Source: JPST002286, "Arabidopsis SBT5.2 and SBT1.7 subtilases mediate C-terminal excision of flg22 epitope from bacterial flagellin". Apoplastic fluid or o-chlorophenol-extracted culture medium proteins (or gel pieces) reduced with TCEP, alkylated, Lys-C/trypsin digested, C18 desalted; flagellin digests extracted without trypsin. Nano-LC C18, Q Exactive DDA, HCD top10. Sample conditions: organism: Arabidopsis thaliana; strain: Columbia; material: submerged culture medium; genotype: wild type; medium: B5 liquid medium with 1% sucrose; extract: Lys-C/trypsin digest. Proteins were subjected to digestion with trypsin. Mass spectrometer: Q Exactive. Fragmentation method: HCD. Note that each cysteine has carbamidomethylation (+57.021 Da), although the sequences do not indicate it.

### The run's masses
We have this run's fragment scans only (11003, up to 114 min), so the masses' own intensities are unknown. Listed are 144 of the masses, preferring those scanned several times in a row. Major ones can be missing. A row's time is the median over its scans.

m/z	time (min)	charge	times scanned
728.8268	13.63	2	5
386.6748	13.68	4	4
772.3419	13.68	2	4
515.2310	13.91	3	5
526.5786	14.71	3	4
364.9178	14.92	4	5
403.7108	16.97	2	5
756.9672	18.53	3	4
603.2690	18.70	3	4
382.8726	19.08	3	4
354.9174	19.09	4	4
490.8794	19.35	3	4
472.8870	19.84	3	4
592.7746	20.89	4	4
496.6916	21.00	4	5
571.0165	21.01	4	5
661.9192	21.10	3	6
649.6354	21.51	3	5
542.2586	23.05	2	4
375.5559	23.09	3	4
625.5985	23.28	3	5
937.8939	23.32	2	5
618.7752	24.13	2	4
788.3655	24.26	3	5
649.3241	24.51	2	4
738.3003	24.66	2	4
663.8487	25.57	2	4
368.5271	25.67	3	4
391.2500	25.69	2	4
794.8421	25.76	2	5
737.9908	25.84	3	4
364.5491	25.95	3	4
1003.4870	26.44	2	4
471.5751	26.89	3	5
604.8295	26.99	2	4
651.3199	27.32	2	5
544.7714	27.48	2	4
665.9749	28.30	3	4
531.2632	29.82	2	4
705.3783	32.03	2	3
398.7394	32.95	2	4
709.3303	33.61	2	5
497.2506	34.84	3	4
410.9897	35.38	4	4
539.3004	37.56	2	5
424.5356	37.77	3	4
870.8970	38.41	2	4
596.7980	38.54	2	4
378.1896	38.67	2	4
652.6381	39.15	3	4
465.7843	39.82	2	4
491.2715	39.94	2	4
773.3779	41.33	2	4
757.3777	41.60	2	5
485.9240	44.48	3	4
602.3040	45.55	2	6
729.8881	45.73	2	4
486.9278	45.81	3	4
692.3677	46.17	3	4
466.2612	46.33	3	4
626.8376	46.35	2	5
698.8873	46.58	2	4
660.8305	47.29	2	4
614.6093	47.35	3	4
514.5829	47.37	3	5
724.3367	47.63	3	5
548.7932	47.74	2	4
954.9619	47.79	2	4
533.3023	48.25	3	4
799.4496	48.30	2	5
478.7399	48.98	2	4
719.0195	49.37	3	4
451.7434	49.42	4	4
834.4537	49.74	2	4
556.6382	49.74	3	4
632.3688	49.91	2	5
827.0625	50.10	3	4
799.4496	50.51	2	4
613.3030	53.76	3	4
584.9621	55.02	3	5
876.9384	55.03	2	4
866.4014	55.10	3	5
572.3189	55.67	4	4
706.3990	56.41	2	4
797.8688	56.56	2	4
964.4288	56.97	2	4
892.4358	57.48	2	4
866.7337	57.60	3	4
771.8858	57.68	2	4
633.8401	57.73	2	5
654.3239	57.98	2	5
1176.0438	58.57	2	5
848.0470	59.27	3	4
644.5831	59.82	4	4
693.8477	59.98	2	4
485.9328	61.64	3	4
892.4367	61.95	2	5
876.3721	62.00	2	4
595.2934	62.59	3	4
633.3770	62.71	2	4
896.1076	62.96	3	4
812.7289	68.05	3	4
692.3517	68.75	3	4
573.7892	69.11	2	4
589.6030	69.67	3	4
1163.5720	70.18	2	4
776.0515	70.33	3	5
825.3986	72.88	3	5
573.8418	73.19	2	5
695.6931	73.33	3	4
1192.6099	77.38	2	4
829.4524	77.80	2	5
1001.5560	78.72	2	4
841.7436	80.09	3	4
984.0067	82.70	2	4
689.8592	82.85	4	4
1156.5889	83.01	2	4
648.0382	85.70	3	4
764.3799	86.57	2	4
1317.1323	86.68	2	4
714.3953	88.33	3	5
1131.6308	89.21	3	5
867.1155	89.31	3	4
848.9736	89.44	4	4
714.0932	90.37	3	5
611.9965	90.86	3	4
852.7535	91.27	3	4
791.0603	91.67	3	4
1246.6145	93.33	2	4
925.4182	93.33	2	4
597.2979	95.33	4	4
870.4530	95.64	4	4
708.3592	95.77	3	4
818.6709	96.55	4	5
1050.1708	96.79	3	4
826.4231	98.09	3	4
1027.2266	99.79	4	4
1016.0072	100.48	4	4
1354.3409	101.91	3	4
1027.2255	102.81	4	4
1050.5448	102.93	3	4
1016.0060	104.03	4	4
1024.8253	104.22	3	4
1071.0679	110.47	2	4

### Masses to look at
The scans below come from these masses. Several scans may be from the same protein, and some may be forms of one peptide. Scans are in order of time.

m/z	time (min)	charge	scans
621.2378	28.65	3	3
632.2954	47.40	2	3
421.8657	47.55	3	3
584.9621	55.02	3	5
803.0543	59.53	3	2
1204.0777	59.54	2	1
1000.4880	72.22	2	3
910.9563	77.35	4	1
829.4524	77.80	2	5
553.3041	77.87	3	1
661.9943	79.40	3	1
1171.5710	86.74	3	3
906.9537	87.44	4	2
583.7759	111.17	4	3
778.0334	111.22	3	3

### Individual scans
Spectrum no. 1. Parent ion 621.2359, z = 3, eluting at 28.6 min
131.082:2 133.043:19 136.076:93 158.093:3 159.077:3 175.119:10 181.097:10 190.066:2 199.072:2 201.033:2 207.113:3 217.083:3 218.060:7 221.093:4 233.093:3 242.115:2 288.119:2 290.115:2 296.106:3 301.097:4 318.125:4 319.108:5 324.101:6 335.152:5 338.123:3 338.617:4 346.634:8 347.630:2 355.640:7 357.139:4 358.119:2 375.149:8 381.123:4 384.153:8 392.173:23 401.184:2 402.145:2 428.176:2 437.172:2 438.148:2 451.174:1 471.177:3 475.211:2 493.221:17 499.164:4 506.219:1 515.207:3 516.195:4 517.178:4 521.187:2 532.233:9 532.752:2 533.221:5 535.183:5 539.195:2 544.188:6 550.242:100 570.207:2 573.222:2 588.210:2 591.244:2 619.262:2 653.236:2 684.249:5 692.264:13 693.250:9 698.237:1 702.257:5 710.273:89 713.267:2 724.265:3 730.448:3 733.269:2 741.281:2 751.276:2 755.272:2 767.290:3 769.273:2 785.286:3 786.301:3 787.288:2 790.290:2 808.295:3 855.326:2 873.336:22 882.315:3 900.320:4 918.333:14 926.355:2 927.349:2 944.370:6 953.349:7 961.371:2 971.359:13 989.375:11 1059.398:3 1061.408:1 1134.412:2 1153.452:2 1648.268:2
First choice: YGYCGTTDAYCGTGCR
Confidence: almost certain, 99%
Other candidates: none
Protein: Endochitinase At2g43620 (At2g43620, O22841, Arabidopsis thaliana)
Ion assignments:
- 131.082: internal GT-CO
- 133.043: immonium C(cam)
- 136.076: immonium Y
- 158.093: y1-NH3
- 159.077: internal GT
- 175.119: y1
- 190.066: internal CG-CO
- 199.072: internal TD-H2O
- 217.083: internal TD
- 218.060: internal CG
- 221.093: b2
- 288.119: internal TDA
- 296.106: internal YC-CO
- 301.097: internal CGT-H2O
- 318.125: y2-NH3
- 319.108: internal CGT
- 324.101: internal YC
- 335.152: y2
- 346.634: y6-H2O++
- 355.640: y6++
- 375.149: y3-NH3
- 381.123: internal GYC
- 384.153: b3
- 392.173: y3
- 437.172: y7++
- 438.148: internal GYCG
- 475.211: y4-H2O
- 493.221: y4
- 516.195: a4
- 532.233: y5-H2O
- 533.221: y5-NH3
- 544.188: b4
- 550.242: y5
- 684.249: b6-H2O
- 692.264: y6-H2O
- 693.250: y6-NH3
- 702.257: b6
- 710.273: y6
- 855.326: y7-H2O
- 873.336: y7
- 900.320: b8-H2O
- 918.333: b8
- 926.355: y8-H2O
- 927.349: y8-NH3
- 944.370: y8
- 961.371: a9
- 971.359: b9-H2O
- 989.375: b9
- 1059.398: y9

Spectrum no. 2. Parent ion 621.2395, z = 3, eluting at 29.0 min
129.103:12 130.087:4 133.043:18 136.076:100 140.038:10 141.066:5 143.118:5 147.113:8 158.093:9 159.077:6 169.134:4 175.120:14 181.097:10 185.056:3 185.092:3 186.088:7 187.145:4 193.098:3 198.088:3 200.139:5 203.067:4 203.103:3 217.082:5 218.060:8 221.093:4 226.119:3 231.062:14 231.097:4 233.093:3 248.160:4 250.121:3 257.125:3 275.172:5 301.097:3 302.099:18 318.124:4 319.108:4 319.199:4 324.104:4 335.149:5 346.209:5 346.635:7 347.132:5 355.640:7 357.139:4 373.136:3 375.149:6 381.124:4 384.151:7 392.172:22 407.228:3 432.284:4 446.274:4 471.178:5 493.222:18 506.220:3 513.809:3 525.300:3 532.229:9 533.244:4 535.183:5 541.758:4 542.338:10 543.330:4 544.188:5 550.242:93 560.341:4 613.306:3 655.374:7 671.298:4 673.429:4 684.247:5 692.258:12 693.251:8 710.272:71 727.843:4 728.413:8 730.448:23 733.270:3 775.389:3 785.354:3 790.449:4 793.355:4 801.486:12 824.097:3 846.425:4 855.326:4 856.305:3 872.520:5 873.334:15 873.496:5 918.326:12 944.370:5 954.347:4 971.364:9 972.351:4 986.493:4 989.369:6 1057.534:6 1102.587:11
The same precursor as scan 1 and at about the same time. The peaks in common include scan 1's y2, y3, y4, y5, y6, y6++, y7 and y8.
First choice: YGYCGTTDAYCGTGCR
Confidence: highly likely, 90%
Other candidates: none
Protein: Endochitinase At2g43620 (At2g43620, O22841, Arabidopsis thaliana)
Ion assignments:
- 133.043: immonium C(cam)
- 136.076: immonium Y
- 141.066: internal GT-H2O
- 158.093: y1-NH3
- 159.077: internal GT
- 175.120: y1
- 185.092: internal TT-H2O
- 193.098: a2
- 203.103: internal TT
- 217.082: internal TD
- 218.060: internal CG
- 221.093: b2
- 301.097: internal CGT-H2O
- 318.124: y2-NH3
- 319.108: internal CGT
- 324.104: internal YC
- 335.149: y2
- 346.635: y6-H2O++
- 347.132: y6-NH3++
- 355.640: y6++
- 375.149: y3-NH3
- 381.124: internal GYC
- 384.151: b3
- 392.172: y3
- 493.222: y4
- 532.229: y5-H2O
- 544.188: b4
- 550.242: y5
- 684.247: b6-H2O
- 692.258: y6-H2O
- 693.251: y6-NH3
- 710.272: y6
- 855.326: y7-H2O
- 856.305: y7-NH3
- 873.334: y7
- 918.326: b8
- 944.370: y8
- 971.364: b9-H2O
- 989.369: b9

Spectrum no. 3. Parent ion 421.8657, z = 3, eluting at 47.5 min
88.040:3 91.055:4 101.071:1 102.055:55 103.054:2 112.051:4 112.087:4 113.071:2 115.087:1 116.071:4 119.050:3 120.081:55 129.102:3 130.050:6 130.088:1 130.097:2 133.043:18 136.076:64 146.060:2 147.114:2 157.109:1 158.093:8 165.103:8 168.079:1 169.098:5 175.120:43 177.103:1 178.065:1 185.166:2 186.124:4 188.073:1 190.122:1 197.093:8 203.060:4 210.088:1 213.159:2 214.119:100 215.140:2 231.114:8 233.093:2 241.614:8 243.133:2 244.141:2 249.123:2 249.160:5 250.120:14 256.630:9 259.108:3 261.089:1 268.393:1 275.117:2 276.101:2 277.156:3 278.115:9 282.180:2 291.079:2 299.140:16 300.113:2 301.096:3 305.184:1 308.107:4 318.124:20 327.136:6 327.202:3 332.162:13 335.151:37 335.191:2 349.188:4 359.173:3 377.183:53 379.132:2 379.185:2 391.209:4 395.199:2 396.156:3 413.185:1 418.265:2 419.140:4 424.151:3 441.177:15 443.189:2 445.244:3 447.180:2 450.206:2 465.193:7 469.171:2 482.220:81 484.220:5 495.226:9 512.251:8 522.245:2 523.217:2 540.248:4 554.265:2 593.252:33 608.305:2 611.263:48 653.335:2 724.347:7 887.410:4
First choice: VNYYLEFCR
Confidence: almost certain, 99%
Other candidates: none
Protein: Endochitinase At2g43620 (At2g43620, O22841, Arabidopsis thaliana)
Ion assignments:
- 102.055: immonium E
- 112.087: immonium R-NH3
- 120.081: immonium F
- 133.043: immonium C(cam)
- 136.076: immonium Y
- 157.109: y1-H2O
- 158.093: y1-NH3
- 168.079: y2++
- 175.120: y1
- 186.124: a2
- 197.093: b2-NH3
- 214.119: b2
- 215.140: internal LE-CO
- 241.614: y3++
- 243.133: internal LE
- 249.160: internal YL-CO
- 250.120: internal NY-CO
- 277.156: internal YL
- 278.115: internal NY
- 299.140: internal YY-CO
- 308.107: internal FC
- 318.124: y2-NH3
- 327.136: internal YY
- 335.151: y2
- 349.188: a3
- 359.173: b3-H2O
- 377.183: b3
- 441.177: internal NYY
- 465.193: y3-NH3
- 482.220: y3
- 512.251: a4
- 523.217: b4-NH3
- 540.248: b4
- 554.265: internal NYYL
- 593.252: y4-H2O
- 611.263: y4
- 653.335: b5
- 724.347: y5
- 887.410: y6

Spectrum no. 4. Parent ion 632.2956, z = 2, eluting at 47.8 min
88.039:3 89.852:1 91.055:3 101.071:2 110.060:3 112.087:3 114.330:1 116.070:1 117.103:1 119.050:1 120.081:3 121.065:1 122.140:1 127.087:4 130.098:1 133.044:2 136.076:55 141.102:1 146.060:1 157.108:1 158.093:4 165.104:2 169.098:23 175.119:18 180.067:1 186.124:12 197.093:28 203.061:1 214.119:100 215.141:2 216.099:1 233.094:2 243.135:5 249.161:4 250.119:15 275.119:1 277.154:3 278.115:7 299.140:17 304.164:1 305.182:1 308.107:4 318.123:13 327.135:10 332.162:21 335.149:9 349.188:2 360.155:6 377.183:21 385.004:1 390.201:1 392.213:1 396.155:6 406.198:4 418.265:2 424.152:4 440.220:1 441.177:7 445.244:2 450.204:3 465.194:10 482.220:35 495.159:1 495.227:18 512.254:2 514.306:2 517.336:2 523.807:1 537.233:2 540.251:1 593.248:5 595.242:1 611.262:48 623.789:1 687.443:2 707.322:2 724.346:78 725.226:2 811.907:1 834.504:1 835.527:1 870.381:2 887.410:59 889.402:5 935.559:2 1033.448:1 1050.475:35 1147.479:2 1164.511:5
Same neutral mass as scan 3, at another charge and at about the same time. The peaks in common include scan 3's b3, b4, y1, y2, y3, y4, y5 and y6.
First choice: VNYYLEFCR
Confidence: almost certain, 99%
Other candidates: none
Protein: Endochitinase At2g43620 (At2g43620, O22841, Arabidopsis thaliana)
Ion assignments:
- 112.087: immonium R-NH3
- 120.081: immonium F
- 133.044: immonium C(cam)
- 136.076: immonium Y
- 157.108: y1-H2O
- 158.093: y1-NH3
- 175.119: y1
- 186.124: a2
- 197.093: b2-NH3
- 214.119: b2
- 215.141: internal LE-CO
- 243.135: internal LE
- 249.161: internal YL-CO
- 250.119: internal NY-CO
- 277.154: internal YL
- 278.115: internal NY
- 299.140: internal YY-CO
- 308.107: internal FC
- 318.123: y2-NH3
- 327.135: internal YY
- 335.149: y2
- 349.188: a3
- 360.155: b3-NH3
- 377.183: b3
- 390.201: internal LEF
- 406.198: internal YLE
- 440.220: internal YYL
- 441.177: internal NYY
- 465.194: y3-NH3
- 482.220: y3
- 512.254: a4
- 540.251: b4
- 593.248: y4-H2O
- 611.262: y4
- 623.789: prec-NH3++
- 707.322: y5-NH3
- 724.346: y5
- 870.381: y6-NH3
- 887.410: y6
- 1033.448: y7-NH3
- 1050.475: y7
- 1164.511: y8
Probable second peptide in the scan: ISQTFGLVIGTK/2 at m/z 632.37, with y3 305.182, y4 418.265, y5 517.336, y7 687.443, y9 935.559

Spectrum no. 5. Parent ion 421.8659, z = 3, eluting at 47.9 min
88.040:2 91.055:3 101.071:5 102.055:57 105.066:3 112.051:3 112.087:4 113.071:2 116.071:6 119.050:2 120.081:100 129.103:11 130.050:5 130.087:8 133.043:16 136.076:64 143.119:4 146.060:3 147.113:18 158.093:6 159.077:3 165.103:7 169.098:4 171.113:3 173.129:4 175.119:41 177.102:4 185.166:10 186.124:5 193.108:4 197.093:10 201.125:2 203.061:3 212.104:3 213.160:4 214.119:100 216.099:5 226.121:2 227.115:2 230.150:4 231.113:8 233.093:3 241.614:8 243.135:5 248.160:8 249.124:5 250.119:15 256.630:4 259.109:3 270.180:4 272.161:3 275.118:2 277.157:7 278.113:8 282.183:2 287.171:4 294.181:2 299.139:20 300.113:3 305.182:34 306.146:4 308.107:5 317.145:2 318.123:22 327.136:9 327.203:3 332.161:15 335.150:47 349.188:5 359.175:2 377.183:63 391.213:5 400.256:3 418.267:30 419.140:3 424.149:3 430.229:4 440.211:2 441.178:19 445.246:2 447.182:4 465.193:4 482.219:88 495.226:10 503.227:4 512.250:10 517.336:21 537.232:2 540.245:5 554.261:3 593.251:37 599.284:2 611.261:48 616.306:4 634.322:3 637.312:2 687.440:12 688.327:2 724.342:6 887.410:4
Same precursor as scan 3 and at about the same time. Recurring here: that scan's b4, y1, y2, y3, y3++, y4, y5 and y6.
First choice: VNYYLEFCR
Confidence: almost certain, 99%
Other candidates: none
Protein: Endochitinase At2g43620 (At2g43620, O22841, Arabidopsis thaliana)
Ion assignments:
- 102.055: immonium E
- 112.087: immonium R-NH3
- 120.081: immonium F
- 133.043: immonium C(cam)
- 136.076: immonium Y
- 158.093: y1-NH3
- 175.119: y1
- 186.124: a2
- 197.093: b2-NH3
- 214.119: b2
- 241.614: y3++
- 243.135: internal LE
- 250.119: internal NY-CO
- 277.157: internal YL
- 278.113: internal NY
- 299.139: internal YY-CO
- 308.107: internal FC
- 318.123: y2-NH3
- 327.136: internal YY
- 335.150: y2
- 349.188: a3
- 359.175: b3-H2O
- 377.183: b3
- 441.178: internal NYY
- 465.193: y3-NH3
- 482.219: y3
- 512.250: a4
- 540.245: b4
- 554.261: internal NYYL
- 593.251: y4-H2O
- 611.261: y4
- 724.342: y5
- 887.410: y6
Probable second peptide in the scan: ISQTFGLVIGTK/3 at m/z 421.92, with y1 147.113, b2 201.125, y2 248.160, y3 305.182, y4 418.267, b4 430.229, y5 517.336, b6 634.322, y7 687.440

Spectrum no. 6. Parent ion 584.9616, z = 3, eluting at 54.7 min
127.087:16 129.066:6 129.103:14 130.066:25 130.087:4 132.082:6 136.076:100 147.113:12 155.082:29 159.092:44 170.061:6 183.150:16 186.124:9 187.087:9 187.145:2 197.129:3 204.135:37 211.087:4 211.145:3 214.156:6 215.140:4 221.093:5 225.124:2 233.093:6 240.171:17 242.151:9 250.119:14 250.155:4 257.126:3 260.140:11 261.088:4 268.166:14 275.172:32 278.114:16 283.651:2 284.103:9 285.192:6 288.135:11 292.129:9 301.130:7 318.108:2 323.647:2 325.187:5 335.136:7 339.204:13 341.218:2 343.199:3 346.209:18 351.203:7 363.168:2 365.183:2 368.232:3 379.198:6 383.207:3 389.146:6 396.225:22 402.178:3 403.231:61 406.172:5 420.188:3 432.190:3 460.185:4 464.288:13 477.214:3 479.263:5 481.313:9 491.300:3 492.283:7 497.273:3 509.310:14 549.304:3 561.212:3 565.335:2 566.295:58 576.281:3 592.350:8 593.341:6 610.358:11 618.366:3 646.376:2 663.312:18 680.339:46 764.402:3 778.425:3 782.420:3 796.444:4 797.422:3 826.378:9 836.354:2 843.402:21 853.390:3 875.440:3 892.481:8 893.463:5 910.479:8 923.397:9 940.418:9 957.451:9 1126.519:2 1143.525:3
First choice: GPIQITWNYNYGAAGK
Confidence: almost certain, 99%
Other candidates: none
Protein: Endochitinase At2g43620 (At2g43620, O22841, Arabidopsis thaliana) (or a close relative)
Ion assignments:
- 127.087: a2
- 129.066: internal GA
- 129.103: y1-H2O
- 130.087: y1-NH3
- 136.076: immonium Y
- 147.113: y1
- 155.082: b2
- 159.092: immonium W
- 183.150: internal PI-CO
- 186.124: y2-H2O
- 187.145: internal IT-CO
- 197.129: internal IT-H2O
- 204.135: y2
- 211.145: internal PI
- 214.156: internal IQ-CO
- 215.140: internal IT
- 221.093: internal YG
- 240.171: a3
- 242.151: internal IQ
- 250.119: internal NY-CO
- 250.155: b3-H2O
- 257.126: internal GAAG
- 260.140: internal TW-CO
- 268.166: b3
- 275.172: y3
- 278.114: internal NY
- 283.651: y6++
- 288.135: internal TW
- 292.129: internal YGA
- 301.130: internal WN
- 325.187: internal QIT-H2O
- 335.136: internal NYG
- 339.204: internal PIQ
- 343.199: internal QIT
- 346.209: y4
- 363.168: internal YGAA
- 368.232: a4
- 379.198: b4-NH3
- 396.225: b4
- 402.178: internal TWN
- 403.231: y5
- 406.172: internal NYGA
- 481.313: a5
- 491.300: b5-H2O
- 492.283: b5-NH3
- 509.310: b5
- 566.295: y6
- 592.350: b6-H2O
- 610.358: b6
- 663.312: y7-NH3
- 680.339: y7
- 778.425: b7-H2O
- 796.444: b7
- 826.378: y8-NH3
- 843.402: y8
- 910.479: b8
- 940.418: y9-NH3
- 957.451: y9
- 1143.525: y10

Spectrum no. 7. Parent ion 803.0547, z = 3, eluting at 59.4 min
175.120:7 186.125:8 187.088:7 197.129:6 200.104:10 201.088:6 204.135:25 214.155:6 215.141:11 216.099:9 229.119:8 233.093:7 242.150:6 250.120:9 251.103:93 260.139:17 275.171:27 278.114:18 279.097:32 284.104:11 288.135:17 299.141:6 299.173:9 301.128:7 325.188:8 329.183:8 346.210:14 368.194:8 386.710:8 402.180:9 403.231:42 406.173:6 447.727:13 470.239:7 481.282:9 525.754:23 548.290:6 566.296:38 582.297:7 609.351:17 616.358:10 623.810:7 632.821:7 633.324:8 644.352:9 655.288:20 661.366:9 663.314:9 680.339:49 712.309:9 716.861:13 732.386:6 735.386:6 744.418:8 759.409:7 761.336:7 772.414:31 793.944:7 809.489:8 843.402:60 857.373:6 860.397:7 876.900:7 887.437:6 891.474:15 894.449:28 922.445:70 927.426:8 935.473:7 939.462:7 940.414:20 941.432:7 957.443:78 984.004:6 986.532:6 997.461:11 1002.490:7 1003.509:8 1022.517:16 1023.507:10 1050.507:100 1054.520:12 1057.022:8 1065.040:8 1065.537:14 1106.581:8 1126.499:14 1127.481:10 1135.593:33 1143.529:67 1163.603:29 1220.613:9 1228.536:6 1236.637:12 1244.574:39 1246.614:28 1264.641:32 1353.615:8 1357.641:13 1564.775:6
Compared with scan 6, the neutral mass is about 654.28 Da heavier. The peaks in common include that scan's y3, y4, y5, y6, y7, y8, y9 and y10. Shifted by that mass: that scan's b3 to 922.445 (b8 here), b4 to 1050.507 (b9 here), b5 to 1163.603 (b10 here), b6 to 1264.641 (b11 here), b8 to 1564.775 (b13 here).
First choice: DYYGRGPIQITWNYNYGAAGK
Confidence: almost certain, 99%
Other candidates: none
Protein: Endochitinase At2g43620 (At2g43620, O22841, Arabidopsis thaliana)
Ion assignments:
- 186.125: y2-H2O
- 197.129: internal IT-H2O
- 200.104: internal GAA
- 204.135: y2
- 214.155: internal IQ-CO
- 215.141: internal IT
- 242.150: internal IQ
- 250.120: internal NY-CO
- 251.103: a2
- 260.139: internal TW-CO
- 275.171: y3
- 278.114: internal NY
- 279.097: b2
- 288.135: internal TW
- 301.128: internal WN
- 329.183: y4-NH3
- 346.210: y4
- 402.180: internal TWN
- 403.231: y5
- 406.173: internal NYGA
- 525.754: b9++
- 566.296: y6
- 582.297: b10++
- 623.810: b11-H2O++
- 632.821: b11++
- 633.324: b11++ iso1
- 655.288: b5
- 663.314: y7-NH3
- 680.339: y7
- 712.309: b6
- 716.861: b12-H2O++
- 843.402: y8
- 894.449: a8
- 922.445: b8
- 940.414: y9-NH3
- 957.443: y9
- 1050.507: b9
- 1065.040: y19++
- 1065.537: y19++ iso1
- 1126.499: y10-NH3
- 1135.593: a10
- 1143.529: y10
- 1163.603: b10
- 1236.637: a11
- 1244.574: y11
- 1246.614: b11-H2O
- 1264.641: b11
- 1357.641: y12
- 1564.775: b13

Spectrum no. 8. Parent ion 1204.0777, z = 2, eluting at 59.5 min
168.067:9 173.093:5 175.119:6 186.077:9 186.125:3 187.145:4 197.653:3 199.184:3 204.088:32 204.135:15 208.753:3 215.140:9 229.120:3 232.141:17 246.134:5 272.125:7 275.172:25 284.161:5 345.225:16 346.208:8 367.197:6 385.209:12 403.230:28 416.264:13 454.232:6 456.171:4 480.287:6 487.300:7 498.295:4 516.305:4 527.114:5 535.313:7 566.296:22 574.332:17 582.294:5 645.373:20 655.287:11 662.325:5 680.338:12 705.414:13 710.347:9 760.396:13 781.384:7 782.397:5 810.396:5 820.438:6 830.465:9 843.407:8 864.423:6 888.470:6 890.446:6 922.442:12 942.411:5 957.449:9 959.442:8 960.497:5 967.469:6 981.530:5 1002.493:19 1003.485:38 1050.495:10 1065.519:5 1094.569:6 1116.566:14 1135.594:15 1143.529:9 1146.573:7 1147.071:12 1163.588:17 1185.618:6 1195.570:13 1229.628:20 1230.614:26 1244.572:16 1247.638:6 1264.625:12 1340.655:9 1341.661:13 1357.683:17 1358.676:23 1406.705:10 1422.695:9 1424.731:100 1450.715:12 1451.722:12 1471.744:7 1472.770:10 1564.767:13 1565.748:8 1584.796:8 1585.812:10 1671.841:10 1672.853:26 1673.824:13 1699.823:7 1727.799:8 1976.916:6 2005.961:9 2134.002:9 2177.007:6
The same neutral mass as scan 7, at another charge and at about the same time. The peaks in common include that scan's y4, y5, y6, y7, y8, y9, y10 and y11.
First choice: DYYGRGPIQITWNYNYGAAGK
Confidence: almost certain, 99%
Other candidates: none
Protein: Endochitinase At2g43620 (At2g43620, O22841, Arabidopsis thaliana)
Ion assignments:
- 186.125: y2-H2O
- 204.135: y2
- 275.172: y3
- 346.208: y4
- 403.230: y5
- 566.296: y6
- 582.294: b10++
- 655.287: b5
- 680.338: y7
- 843.407: y8
- 864.423: b14++
- 922.442: b8
- 957.449: y9
- 1050.495: b9
- 1135.594: a10
- 1143.529: y10
- 1146.573: y20++
- 1147.071: y20++ iso1
- 1163.588: b10
- 1195.570: prec-NH3++
- 1244.572: y11
- 1264.625: b11
- 1450.715: b12
- 1451.722: b12 iso1
- 1564.767: b13
- 1699.823: a14
- 1727.799: b14

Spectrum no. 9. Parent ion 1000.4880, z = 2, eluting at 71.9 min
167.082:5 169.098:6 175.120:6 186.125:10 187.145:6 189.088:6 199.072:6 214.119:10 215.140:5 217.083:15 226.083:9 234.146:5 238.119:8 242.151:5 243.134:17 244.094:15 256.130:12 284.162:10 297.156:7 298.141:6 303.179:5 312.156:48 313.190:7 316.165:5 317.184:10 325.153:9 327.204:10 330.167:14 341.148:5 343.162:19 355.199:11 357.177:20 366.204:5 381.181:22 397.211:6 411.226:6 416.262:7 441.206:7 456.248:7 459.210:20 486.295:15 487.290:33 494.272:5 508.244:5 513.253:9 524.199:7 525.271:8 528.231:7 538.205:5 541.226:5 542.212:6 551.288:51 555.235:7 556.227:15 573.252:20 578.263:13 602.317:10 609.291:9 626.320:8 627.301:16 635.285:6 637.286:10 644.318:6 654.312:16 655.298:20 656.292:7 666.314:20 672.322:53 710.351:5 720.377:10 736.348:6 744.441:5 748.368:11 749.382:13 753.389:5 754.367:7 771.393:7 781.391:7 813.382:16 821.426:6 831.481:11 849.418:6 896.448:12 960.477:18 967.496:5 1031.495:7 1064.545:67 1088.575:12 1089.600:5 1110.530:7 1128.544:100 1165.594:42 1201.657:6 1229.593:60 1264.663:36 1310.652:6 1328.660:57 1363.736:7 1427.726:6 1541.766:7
First choice: DTIENVVTPAFFDGIM[+15.9949]SK
Confidence: almost certain, 99%
Other candidates: none
Protein: Endochitinase At2g43620 (At2g43620, O22841, Arabidopsis thaliana)
Ion assignments:
- 169.098: internal PA
- 186.125: internal NV-CO
- 187.145: internal TI-CO
- 189.088: a2
- 199.072: b2-H2O
- 214.119: internal NV
- 215.140: internal TI
- 217.083: b2
- 226.083: internal EN-H2O
- 234.146: y2
- 243.134: internal IE
- 244.094: internal EN
- 312.156: b3-H2O
- 313.190: internal NVV
- 316.165: internal PAF
- 317.184: y3-CH4SO
- 325.153: internal ENV-H2O
- 330.167: b3
- 343.162: internal ENV
- 357.177: internal IEN
- 381.181: y3
- 456.248: internal IENV
- 459.210: b4
- 487.290: y5-CH4SO
- 551.288: y5
- 556.227: b5-NH3
- 573.252: b5
- 578.263: internal PAFFD
- 602.317: y6-CH4SO
- 635.285: internal PAFFDG
- 654.312: b6-H2O
- 655.298: b6-NH3
- 666.314: y6
- 672.322: b6
- 749.382: y7-CH4SO
- 754.367: b7-NH3
- 771.393: b7
- 813.382: y7
- 896.448: y8-CH4SO
- 967.496: y9-CH4SO
- 1031.495: y9
- 1064.545: y10-CH4SO
- 1110.530: y10-H2O
- 1128.544: y10
- 1165.594: y11-CH4SO
- 1229.593: y11
- 1264.663: y12-CH4SO
- 1310.652: y12-H2O
- 1328.660: y12
- 1363.736: y13-CH4SO
- 1427.726: y13
- 1541.766: y14

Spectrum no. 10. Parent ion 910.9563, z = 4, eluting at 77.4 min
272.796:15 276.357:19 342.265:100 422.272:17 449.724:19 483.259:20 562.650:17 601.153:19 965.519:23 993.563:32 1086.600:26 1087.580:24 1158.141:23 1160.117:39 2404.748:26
First choice: SPQVAFQCAM[+15.9949]WFWNLNVRPVLDQGFGATTRK
Confidence: about even, 60%
Other candidates: none of these, about even, 40%
Protein: Endochitinase At2g43620 (At2g43620, O22841, Arabidopsis thaliana), if the peptide is right
Ion assignments:
- 483.259: b5
- 965.519: y9
- 993.563: y18++
- 1086.600: y19++
- 1160.117: y20++

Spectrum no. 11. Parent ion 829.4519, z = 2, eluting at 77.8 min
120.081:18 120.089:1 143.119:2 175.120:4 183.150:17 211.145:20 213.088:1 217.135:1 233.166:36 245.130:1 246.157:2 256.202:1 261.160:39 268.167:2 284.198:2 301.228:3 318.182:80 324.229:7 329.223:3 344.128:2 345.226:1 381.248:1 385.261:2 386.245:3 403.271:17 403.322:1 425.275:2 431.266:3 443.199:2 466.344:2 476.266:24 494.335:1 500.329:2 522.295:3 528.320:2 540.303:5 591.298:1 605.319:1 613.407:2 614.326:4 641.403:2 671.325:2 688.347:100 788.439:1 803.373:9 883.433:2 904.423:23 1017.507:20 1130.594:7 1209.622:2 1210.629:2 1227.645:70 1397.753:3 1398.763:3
First choice: FLGLPLLTDPDMVAR
Confidence: almost certain, 99%
Other candidates: none
Protein: Endochitinase At2g43620 (At2g43620, O22841, Arabidopsis thaliana)
Ion assignments:
- 120.081: immonium F
- 175.120: y1
- 183.150: internal LP-CO
- 211.145: internal LP
- 213.088: internal DP
- 233.166: a2
- 246.157: y2
- 261.160: b2
- 268.167: internal GLP
- 284.198: internal LGL
- 318.182: b3
- 324.229: internal LPL
- 344.128: internal PDM
- 345.226: y3
- 381.248: internal LGLP
- 403.271: a4
- 425.275: internal PLLT
- 431.266: b4
- 443.199: internal PDMV
- 476.266: y4
- 528.320: b5
- 540.303: internal PLLTD
- 591.298: y5
- 605.319: y11-H2O++
- 613.407: a6
- 614.326: y11++
- 641.403: b6
- 671.325: y6-NH3
- 688.347: y6
- 803.373: y7
- 904.423: y8
- 1017.507: y9
- 1130.594: y10
- 1210.629: y11-NH3
- 1227.645: y11
- 1397.753: y13
- 1398.763: y13 iso1

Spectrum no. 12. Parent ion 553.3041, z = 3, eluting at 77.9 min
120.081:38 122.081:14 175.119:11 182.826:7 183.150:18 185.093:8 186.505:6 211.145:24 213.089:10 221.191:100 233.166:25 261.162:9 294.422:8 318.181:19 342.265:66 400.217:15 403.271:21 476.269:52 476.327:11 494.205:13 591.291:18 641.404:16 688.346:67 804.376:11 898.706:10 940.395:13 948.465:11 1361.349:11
The same neutral mass as scan 11, in a different charge state and at about the same time. Recurring here: that scan's b2, b3, b6, y1, y4, y5 and y6.
First choice: FLGLPLLTDPDMVAR
Confidence: almost certain, 99%
Other candidates: none
Protein: Endochitinase At2g43620 (At2g43620, O22841, Arabidopsis thaliana)
Ion assignments:
- 120.081: immonium F
- 175.119: y1
- 183.150: internal LP-CO
- 185.093: internal DP-CO
- 211.145: internal LP
- 213.089: internal DP
- 233.166: a2
- 261.162: b2
- 318.181: b3
- 476.269: y4
- 591.291: y5
- 641.404: b6
- 688.346: y6

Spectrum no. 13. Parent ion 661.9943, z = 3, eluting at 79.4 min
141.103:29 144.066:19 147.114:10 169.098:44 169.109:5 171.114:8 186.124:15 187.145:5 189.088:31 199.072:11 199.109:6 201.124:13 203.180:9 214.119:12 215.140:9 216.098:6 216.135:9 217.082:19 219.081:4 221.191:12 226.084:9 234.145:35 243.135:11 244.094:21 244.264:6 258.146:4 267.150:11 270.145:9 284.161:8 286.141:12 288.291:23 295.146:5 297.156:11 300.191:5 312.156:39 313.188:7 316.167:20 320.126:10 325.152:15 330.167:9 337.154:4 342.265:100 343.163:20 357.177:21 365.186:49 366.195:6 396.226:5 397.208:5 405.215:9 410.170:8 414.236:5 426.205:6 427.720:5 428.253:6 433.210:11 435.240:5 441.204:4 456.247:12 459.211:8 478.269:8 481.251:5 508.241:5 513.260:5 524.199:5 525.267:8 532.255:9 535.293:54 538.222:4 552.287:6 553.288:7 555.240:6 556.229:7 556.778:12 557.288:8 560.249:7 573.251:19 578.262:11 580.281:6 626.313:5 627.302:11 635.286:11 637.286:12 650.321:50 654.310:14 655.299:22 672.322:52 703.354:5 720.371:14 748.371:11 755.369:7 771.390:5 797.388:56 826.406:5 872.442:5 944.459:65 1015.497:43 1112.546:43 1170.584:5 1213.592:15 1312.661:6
Compared with scan 9, this peptide measures about 16.00 Da lighter. Shared peaks include scan 9's b2, b3, b4, b5, b6, b7 and y2. Shifted by that mass: scan 9's y3 to 365.186, y5 to 535.293, y6 to 650.321, y7 to 797.388, y9 to 1015.497.
First choice: DTIENVVTPAFFDGIMSK
Confidence: almost certain, 99%
Other candidates: none
Protein: Endochitinase At2g43620 (At2g43620, O22841, Arabidopsis thaliana)
Ion assignments:
- 141.103: internal PA-CO
- 147.114: y1
- 169.098: internal PA
- 171.114: internal GI
- 186.124: internal NV-CO
- 187.145: internal TI-CO
- 189.088: a2
- 199.072: b2-H2O
- 199.109: internal TP
- 201.124: internal VT
- 214.119: internal NV
- 215.140: internal TI
- 216.098: internal EN-CO
- 216.135: y2-H2O
- 217.082: b2
- 219.081: internal MS
- 226.084: internal EN-H2O
- 234.145: y2
- 243.135: internal IE
- 244.094: internal EN
- 267.150: internal FF-CO
- 270.145: internal TPA
- 286.141: internal DGI
- 295.146: internal FF
- 300.191: internal VVT
- 312.156: b3-H2O
- 313.188: internal NVV
- 316.167: internal PAF
- 320.126: internal FDG
- 325.152: internal ENV-H2O
- 330.167: b3
- 343.163: internal ENV
- 357.177: internal IEN
- 365.186: y3
- 410.170: internal FFD
- 414.236: internal NVVT
- 433.210: internal FDGI
- 441.204: b4-H2O
- 456.247: internal IENV
- 459.211: b4
- 478.269: y4
- 535.293: y5
- 555.240: b5-H2O
- 556.229: b5-NH3
- 556.778: y10++
- 573.251: b5
- 578.262: internal PAFFD
- 635.286: internal PAFFDG
- 650.321: y6
- 654.310: b6-H2O
- 655.299: b6-NH3
- 672.322: b6
- 771.390: b7
- 797.388: y7
- 872.442: b8
- 944.459: y8
- 1015.497: y9
- 1112.546: y10
- 1170.584: b11-NH3
- 1213.592: y11
- 1312.661: y12

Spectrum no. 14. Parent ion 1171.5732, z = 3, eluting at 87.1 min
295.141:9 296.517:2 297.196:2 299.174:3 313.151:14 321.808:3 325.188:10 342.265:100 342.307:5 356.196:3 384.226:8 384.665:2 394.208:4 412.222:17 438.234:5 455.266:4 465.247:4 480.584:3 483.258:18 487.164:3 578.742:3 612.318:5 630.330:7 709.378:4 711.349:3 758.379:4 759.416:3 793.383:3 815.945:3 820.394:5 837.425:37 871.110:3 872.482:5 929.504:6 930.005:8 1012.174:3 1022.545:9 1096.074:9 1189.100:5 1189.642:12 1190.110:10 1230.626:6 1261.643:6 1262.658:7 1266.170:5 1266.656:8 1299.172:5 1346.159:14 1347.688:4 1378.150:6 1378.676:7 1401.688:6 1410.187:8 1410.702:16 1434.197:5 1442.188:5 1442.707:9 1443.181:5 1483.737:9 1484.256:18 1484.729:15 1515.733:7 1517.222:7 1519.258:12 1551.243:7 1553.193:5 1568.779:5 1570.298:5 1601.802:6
First choice: SPQVAFQCAM[+15.9949]WFWNLNVRPVLDQGFGATTR
Confidence: almost certain, 99%
Other candidates: none
Protein: Endochitinase At2g43620 (At2g43620, O22841, Arabidopsis thaliana)
Ion assignments:
- 295.141: b3-H2O
- 299.174: internal QVA
- 313.151: b3
- 325.188: internal PQV
- 384.226: a4
- 394.208: b4-H2O
- 412.222: b4
- 455.266: a5
- 465.247: b5-H2O
- 483.258: b5
- 612.318: b6-H2O
- 630.330: b6
- 709.378: y13++
- 758.379: b7
- 815.945: y15++
- 820.394: y8-NH3
- 837.425: y8
- 872.482: y16++
- 929.504: y17++
- 930.005: y17++ iso1
- 1022.545: y18++
- 1096.074: y19++
- 1189.100: y20++
- 1261.643: y12
- 1378.150: y23++
- 1442.188: y24++
- 1483.737: y25-CH4SO++
- 1515.733: y25++
- 1519.258: y26-CH4SO++
- 1551.243: y26++
- 1568.779: b27++

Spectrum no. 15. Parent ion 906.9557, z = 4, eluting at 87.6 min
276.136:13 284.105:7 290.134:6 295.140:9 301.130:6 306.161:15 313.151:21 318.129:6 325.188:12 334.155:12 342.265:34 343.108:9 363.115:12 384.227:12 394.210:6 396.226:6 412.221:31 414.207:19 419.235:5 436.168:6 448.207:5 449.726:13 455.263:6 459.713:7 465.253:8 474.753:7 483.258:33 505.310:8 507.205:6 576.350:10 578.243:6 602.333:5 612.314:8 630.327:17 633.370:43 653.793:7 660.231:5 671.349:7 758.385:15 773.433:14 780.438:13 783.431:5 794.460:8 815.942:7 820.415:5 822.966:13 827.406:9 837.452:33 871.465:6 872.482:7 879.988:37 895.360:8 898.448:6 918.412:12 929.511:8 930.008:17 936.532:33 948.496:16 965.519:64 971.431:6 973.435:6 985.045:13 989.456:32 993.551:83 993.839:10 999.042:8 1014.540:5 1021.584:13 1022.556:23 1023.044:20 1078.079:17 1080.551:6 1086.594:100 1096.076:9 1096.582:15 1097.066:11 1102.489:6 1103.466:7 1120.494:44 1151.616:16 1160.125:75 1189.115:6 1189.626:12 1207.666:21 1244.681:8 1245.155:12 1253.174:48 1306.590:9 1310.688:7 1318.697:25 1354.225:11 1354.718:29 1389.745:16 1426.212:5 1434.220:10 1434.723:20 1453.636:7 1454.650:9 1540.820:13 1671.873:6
Relative to scan 14, this peptide measures about 112.10 Da heavier. The peaks in common include that scan's b3, b4, b5, b6 and b7. Moved by the same mass, divided by the ion's charge: that scan's y23++ to 1434.220 (y24++ here).
First choice: SPQVAFQCAMWFWNLNVRPVLDQGFGATTRK
Confidence: almost certain, 98%
Other candidates: none
Protein: Endochitinase At2g43620 (At2g43620, O22841, Arabidopsis thaliana)
Ion assignments:
- 276.136: internal FQ
- 290.134: internal MW-CO
- 295.140: b3-H2O
- 301.130: internal WN
- 306.161: internal WF-CO
- 313.151: b3
- 318.129: internal MW
- 325.188: internal PQV
- 334.155: internal WF
- 363.115: internal CAM
- 384.227: a4
- 394.210: b4-H2O
- 396.226: internal PQVA
- 412.221: b4
- 419.235: y8++
- 436.168: internal FQC
- 455.263: a5
- 465.253: b5-H2O
- 474.753: y9-NH3++
- 483.258: b5
- 505.310: y4
- 507.205: internal AFQC
- 576.350: y5
- 602.333: a6
- 612.314: b6-H2O
- 630.327: b6
- 633.370: y6
- 671.349: internal PQVAFQ
- 758.385: b7
- 773.433: y14++
- 780.438: y7
- 822.966: y15++
- 837.452: y8
- 871.465: y16-NH3++
- 879.988: y16++
- 918.412: b8
- 936.532: y17++
- 948.496: y9-NH3
- 965.519: y9
- 971.431: b9-H2O
- 985.045: y18-NH3++
- 989.456: b9
- 993.551: y18++
- 1078.079: y19-NH3++
- 1080.551: y10
- 1086.594: y19++
- 1102.489: b10-H2O
- 1103.466: b10-NH3
- 1120.494: b10
- 1151.616: y20-NH3++
- 1160.125: y20++
- 1253.174: y21++
- 1306.590: b11
- 1318.697: y22++
- 1389.745: y13
- 1434.220: y24++
- 1434.723: y24++ iso1
- 1453.636: b12
- 1454.650: b12 iso1

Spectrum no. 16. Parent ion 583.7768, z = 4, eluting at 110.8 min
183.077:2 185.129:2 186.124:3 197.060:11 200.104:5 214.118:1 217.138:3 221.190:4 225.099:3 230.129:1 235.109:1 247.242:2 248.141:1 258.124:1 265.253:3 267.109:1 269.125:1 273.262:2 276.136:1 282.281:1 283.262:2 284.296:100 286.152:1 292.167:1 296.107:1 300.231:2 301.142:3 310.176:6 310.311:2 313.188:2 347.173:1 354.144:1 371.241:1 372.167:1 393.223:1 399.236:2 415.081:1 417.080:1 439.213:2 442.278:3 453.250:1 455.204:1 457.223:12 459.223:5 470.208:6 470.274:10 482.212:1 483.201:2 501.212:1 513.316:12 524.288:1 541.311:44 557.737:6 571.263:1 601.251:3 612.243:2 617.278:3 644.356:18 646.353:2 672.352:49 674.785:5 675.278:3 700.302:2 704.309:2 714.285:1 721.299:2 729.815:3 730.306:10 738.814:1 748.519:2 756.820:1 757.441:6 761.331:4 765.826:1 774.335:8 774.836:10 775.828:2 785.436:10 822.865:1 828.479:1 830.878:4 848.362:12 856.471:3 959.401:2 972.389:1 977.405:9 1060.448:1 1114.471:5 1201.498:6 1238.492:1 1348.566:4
First choice: REIAAMLAQFSHESGSFCYK
Confidence: almost certain, 99%
Other candidates: none
Protein: Endochitinase At2g43620 (At2g43620, O22841, Arabidopsis thaliana) (or a close relative)
Ion assignments:
- 185.129: internal IA
- 200.104: internal AQ
- 225.099: internal SH
- 235.109: internal FS
- 248.141: internal QF-CO
- 267.109: internal HE
- 269.125: b2-NH3
- 276.136: internal QF
- 286.152: b2
- 292.167: y2-H2O
- 310.176: y2
- 313.188: internal LAQ
- 347.173: internal AQF
- 354.144: internal SHE
- 371.241: a3
- 372.167: y6-H2O++
- 393.223: b7++
- 399.236: b3
- 442.278: a4
- 453.250: b4-NH3
- 470.208: y3
- 470.274: b4
- 501.212: internal FSHE
- 513.316: a5
- 524.288: b5-NH3
- 541.311: b5
- 557.737: y9++
- 601.251: y10++
- 617.278: y4
- 644.356: a6
- 672.352: b6
- 674.785: y11++
- 704.309: y5
- 729.815: y12-H2O++
- 730.306: y12-NH3++
- 738.814: y12++
- 757.441: a7
- 761.331: y6
- 765.826: y13-NH3++
- 774.335: y13++
- 774.836: y13++ iso1
- 785.436: b7
- 828.479: a8
- 830.878: y14++
- 848.362: y7
- 856.471: b8
- 959.401: y8-H2O
- 977.405: y8
- 1114.471: y9
- 1201.498: y10
- 1348.566: y11

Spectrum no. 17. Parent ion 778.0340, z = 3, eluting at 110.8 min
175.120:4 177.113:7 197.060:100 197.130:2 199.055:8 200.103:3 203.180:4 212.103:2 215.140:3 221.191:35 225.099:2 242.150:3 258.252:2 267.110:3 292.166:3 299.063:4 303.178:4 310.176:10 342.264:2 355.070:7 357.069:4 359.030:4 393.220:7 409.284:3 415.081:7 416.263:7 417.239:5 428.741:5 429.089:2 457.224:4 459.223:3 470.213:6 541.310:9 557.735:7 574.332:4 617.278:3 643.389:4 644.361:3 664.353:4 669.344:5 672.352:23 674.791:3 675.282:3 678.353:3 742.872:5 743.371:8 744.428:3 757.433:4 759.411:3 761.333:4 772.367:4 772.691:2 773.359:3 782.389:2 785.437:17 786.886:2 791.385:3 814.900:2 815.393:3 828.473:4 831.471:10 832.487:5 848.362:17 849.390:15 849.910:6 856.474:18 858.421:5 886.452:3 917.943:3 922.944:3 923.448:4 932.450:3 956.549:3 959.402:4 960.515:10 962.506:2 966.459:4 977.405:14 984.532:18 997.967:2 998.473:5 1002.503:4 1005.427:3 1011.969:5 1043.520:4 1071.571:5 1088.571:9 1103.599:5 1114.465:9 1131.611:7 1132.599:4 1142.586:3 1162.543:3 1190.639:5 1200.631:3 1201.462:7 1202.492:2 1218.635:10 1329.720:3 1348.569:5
Same neutral mass as scan 16, in a different charge state and at about the same time. The peaks in common include that scan's y4, y6, y7, y8, y9, y9++, y11 and y11++.
First choice: REIAAMLAQFSHESGSFCYK
Confidence: almost certain, 99%
Other candidates: none
Protein: Endochitinase At2g43620 (At2g43620, O22841, Arabidopsis thaliana) (or a close relative)
Ion assignments:
- 292.166: y2-H2O
- 310.176: y2
- 393.220: b7++
- 428.741: b8++
- 470.213: y3
- 541.310: b5
- 557.735: y9++
- 617.278: y4
- 644.361: a6
- 669.344: b12-H2O++
- 672.352: b6
- 674.791: y11++
- 678.353: b12++
- 742.872: b13++
- 743.371: b13++ iso1
- 761.333: y6
- 772.367: prec-NH3+++
- 785.437: b7
- 814.900: b15++
- 848.362: y7
- 849.910: b16-NH3++
- 856.474: b8
- 858.421: b16++
- 922.944: b17-H2O++
- 923.448: b17-NH3++
- 959.402: y8-H2O
- 977.405: y8
- 984.532: b9
- 1011.969: b18++
- 1114.465: y9
- 1131.611: b10
- 1190.639: a11
- 1200.631: b11-H2O
- 1218.635: b11
- 1348.569: y11

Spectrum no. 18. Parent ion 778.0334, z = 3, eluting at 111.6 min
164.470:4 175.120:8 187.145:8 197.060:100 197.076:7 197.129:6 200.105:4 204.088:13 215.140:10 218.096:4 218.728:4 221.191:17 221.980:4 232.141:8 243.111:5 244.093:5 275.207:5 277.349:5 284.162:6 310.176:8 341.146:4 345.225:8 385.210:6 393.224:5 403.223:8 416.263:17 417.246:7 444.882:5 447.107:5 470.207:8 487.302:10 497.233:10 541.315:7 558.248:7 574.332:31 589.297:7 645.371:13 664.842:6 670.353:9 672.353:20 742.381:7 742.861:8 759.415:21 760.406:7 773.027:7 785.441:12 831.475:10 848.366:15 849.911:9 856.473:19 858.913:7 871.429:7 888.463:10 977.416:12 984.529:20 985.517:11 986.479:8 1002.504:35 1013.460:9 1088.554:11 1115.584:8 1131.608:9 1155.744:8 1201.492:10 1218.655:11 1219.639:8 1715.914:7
The same neutral mass as scan 16, in a different charge state. The peaks in common include scan 16's b7, b7++, b8, y2, y3, y7, y8 and y10.
First choice: REIAAMLAQFSHESGSFCYK
Confidence: almost certain, 99%
Other candidates: none
Protein: Endochitinase At2g43620 (At2g43620, O22841, Arabidopsis thaliana) (or a close relative)
Ion assignments:
- 310.176: y2
- 385.210: internal EIAA
- 393.224: b7++
- 470.207: y3
- 541.315: b5
- 672.353: b6
- 742.861: b13++
- 785.441: b7
- 848.366: y7
- 849.911: b16-NH3++
- 856.473: b8
- 977.416: y8
- 984.529: b9
- 1131.608: b10
- 1201.492: y10
- 1218.655: b11

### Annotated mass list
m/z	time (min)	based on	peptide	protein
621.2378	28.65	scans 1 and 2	YGYCGTTDAYCGTGCR	At2g43620
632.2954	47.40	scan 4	VNYYLEFCR	At2g43620
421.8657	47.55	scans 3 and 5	VNYYLEFCR	At2g43620
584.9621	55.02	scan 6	GPIQITWNYNYGAAGK	At2g43620 (or a close relative)
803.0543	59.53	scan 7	DYYGRGPIQITWNYNYGAAGK	At2g43620
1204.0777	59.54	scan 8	DYYGRGPIQITWNYNYGAAGK	At2g43620
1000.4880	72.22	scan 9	DTIENVVTPAFFDGIM[+15.9949]SK	At2g43620
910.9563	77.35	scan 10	SPQVAFQCAM[+15.9949]WFWNLNVRPVLDQGFGATTRK (uncertain)	At2g43620, if the peptide is right
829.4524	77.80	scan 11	FLGLPLLTDPDMVAR	At2g43620
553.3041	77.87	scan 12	FLGLPLLTDPDMVAR	At2g43620
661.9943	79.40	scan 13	DTIENVVTPAFFDGIMSK	At2g43620
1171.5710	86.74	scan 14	SPQVAFQCAM[+15.9949]WFWNLNVRPVLDQGFGATTR	At2g43620
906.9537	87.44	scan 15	SPQVAFQCAMWFWNLNVRPVLDQGFGATTRK	At2g43620
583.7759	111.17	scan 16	REIAAMLAQFSHESGSFCYK	At2g43620 (or a close relative)
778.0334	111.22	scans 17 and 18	REIAAMLAQFSHESGSFCYK	At2g43620 (or a close relative)

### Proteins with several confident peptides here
- Scans 1, 2, 3, 4, 5, 6, 7, 8, 9, 11, 12, 13, 14, 15, 16, 17 and 18: 9 peptides of Endochitinase At2g43620 (At2g43620, O22841, Arabidopsis thaliana). These scans cover residues 45-60, 88-105, 138-157, 179-245 and 263-271 of its 283 residues. 2 of the peptides could also come from a close relative. Scan 10 may belong here too.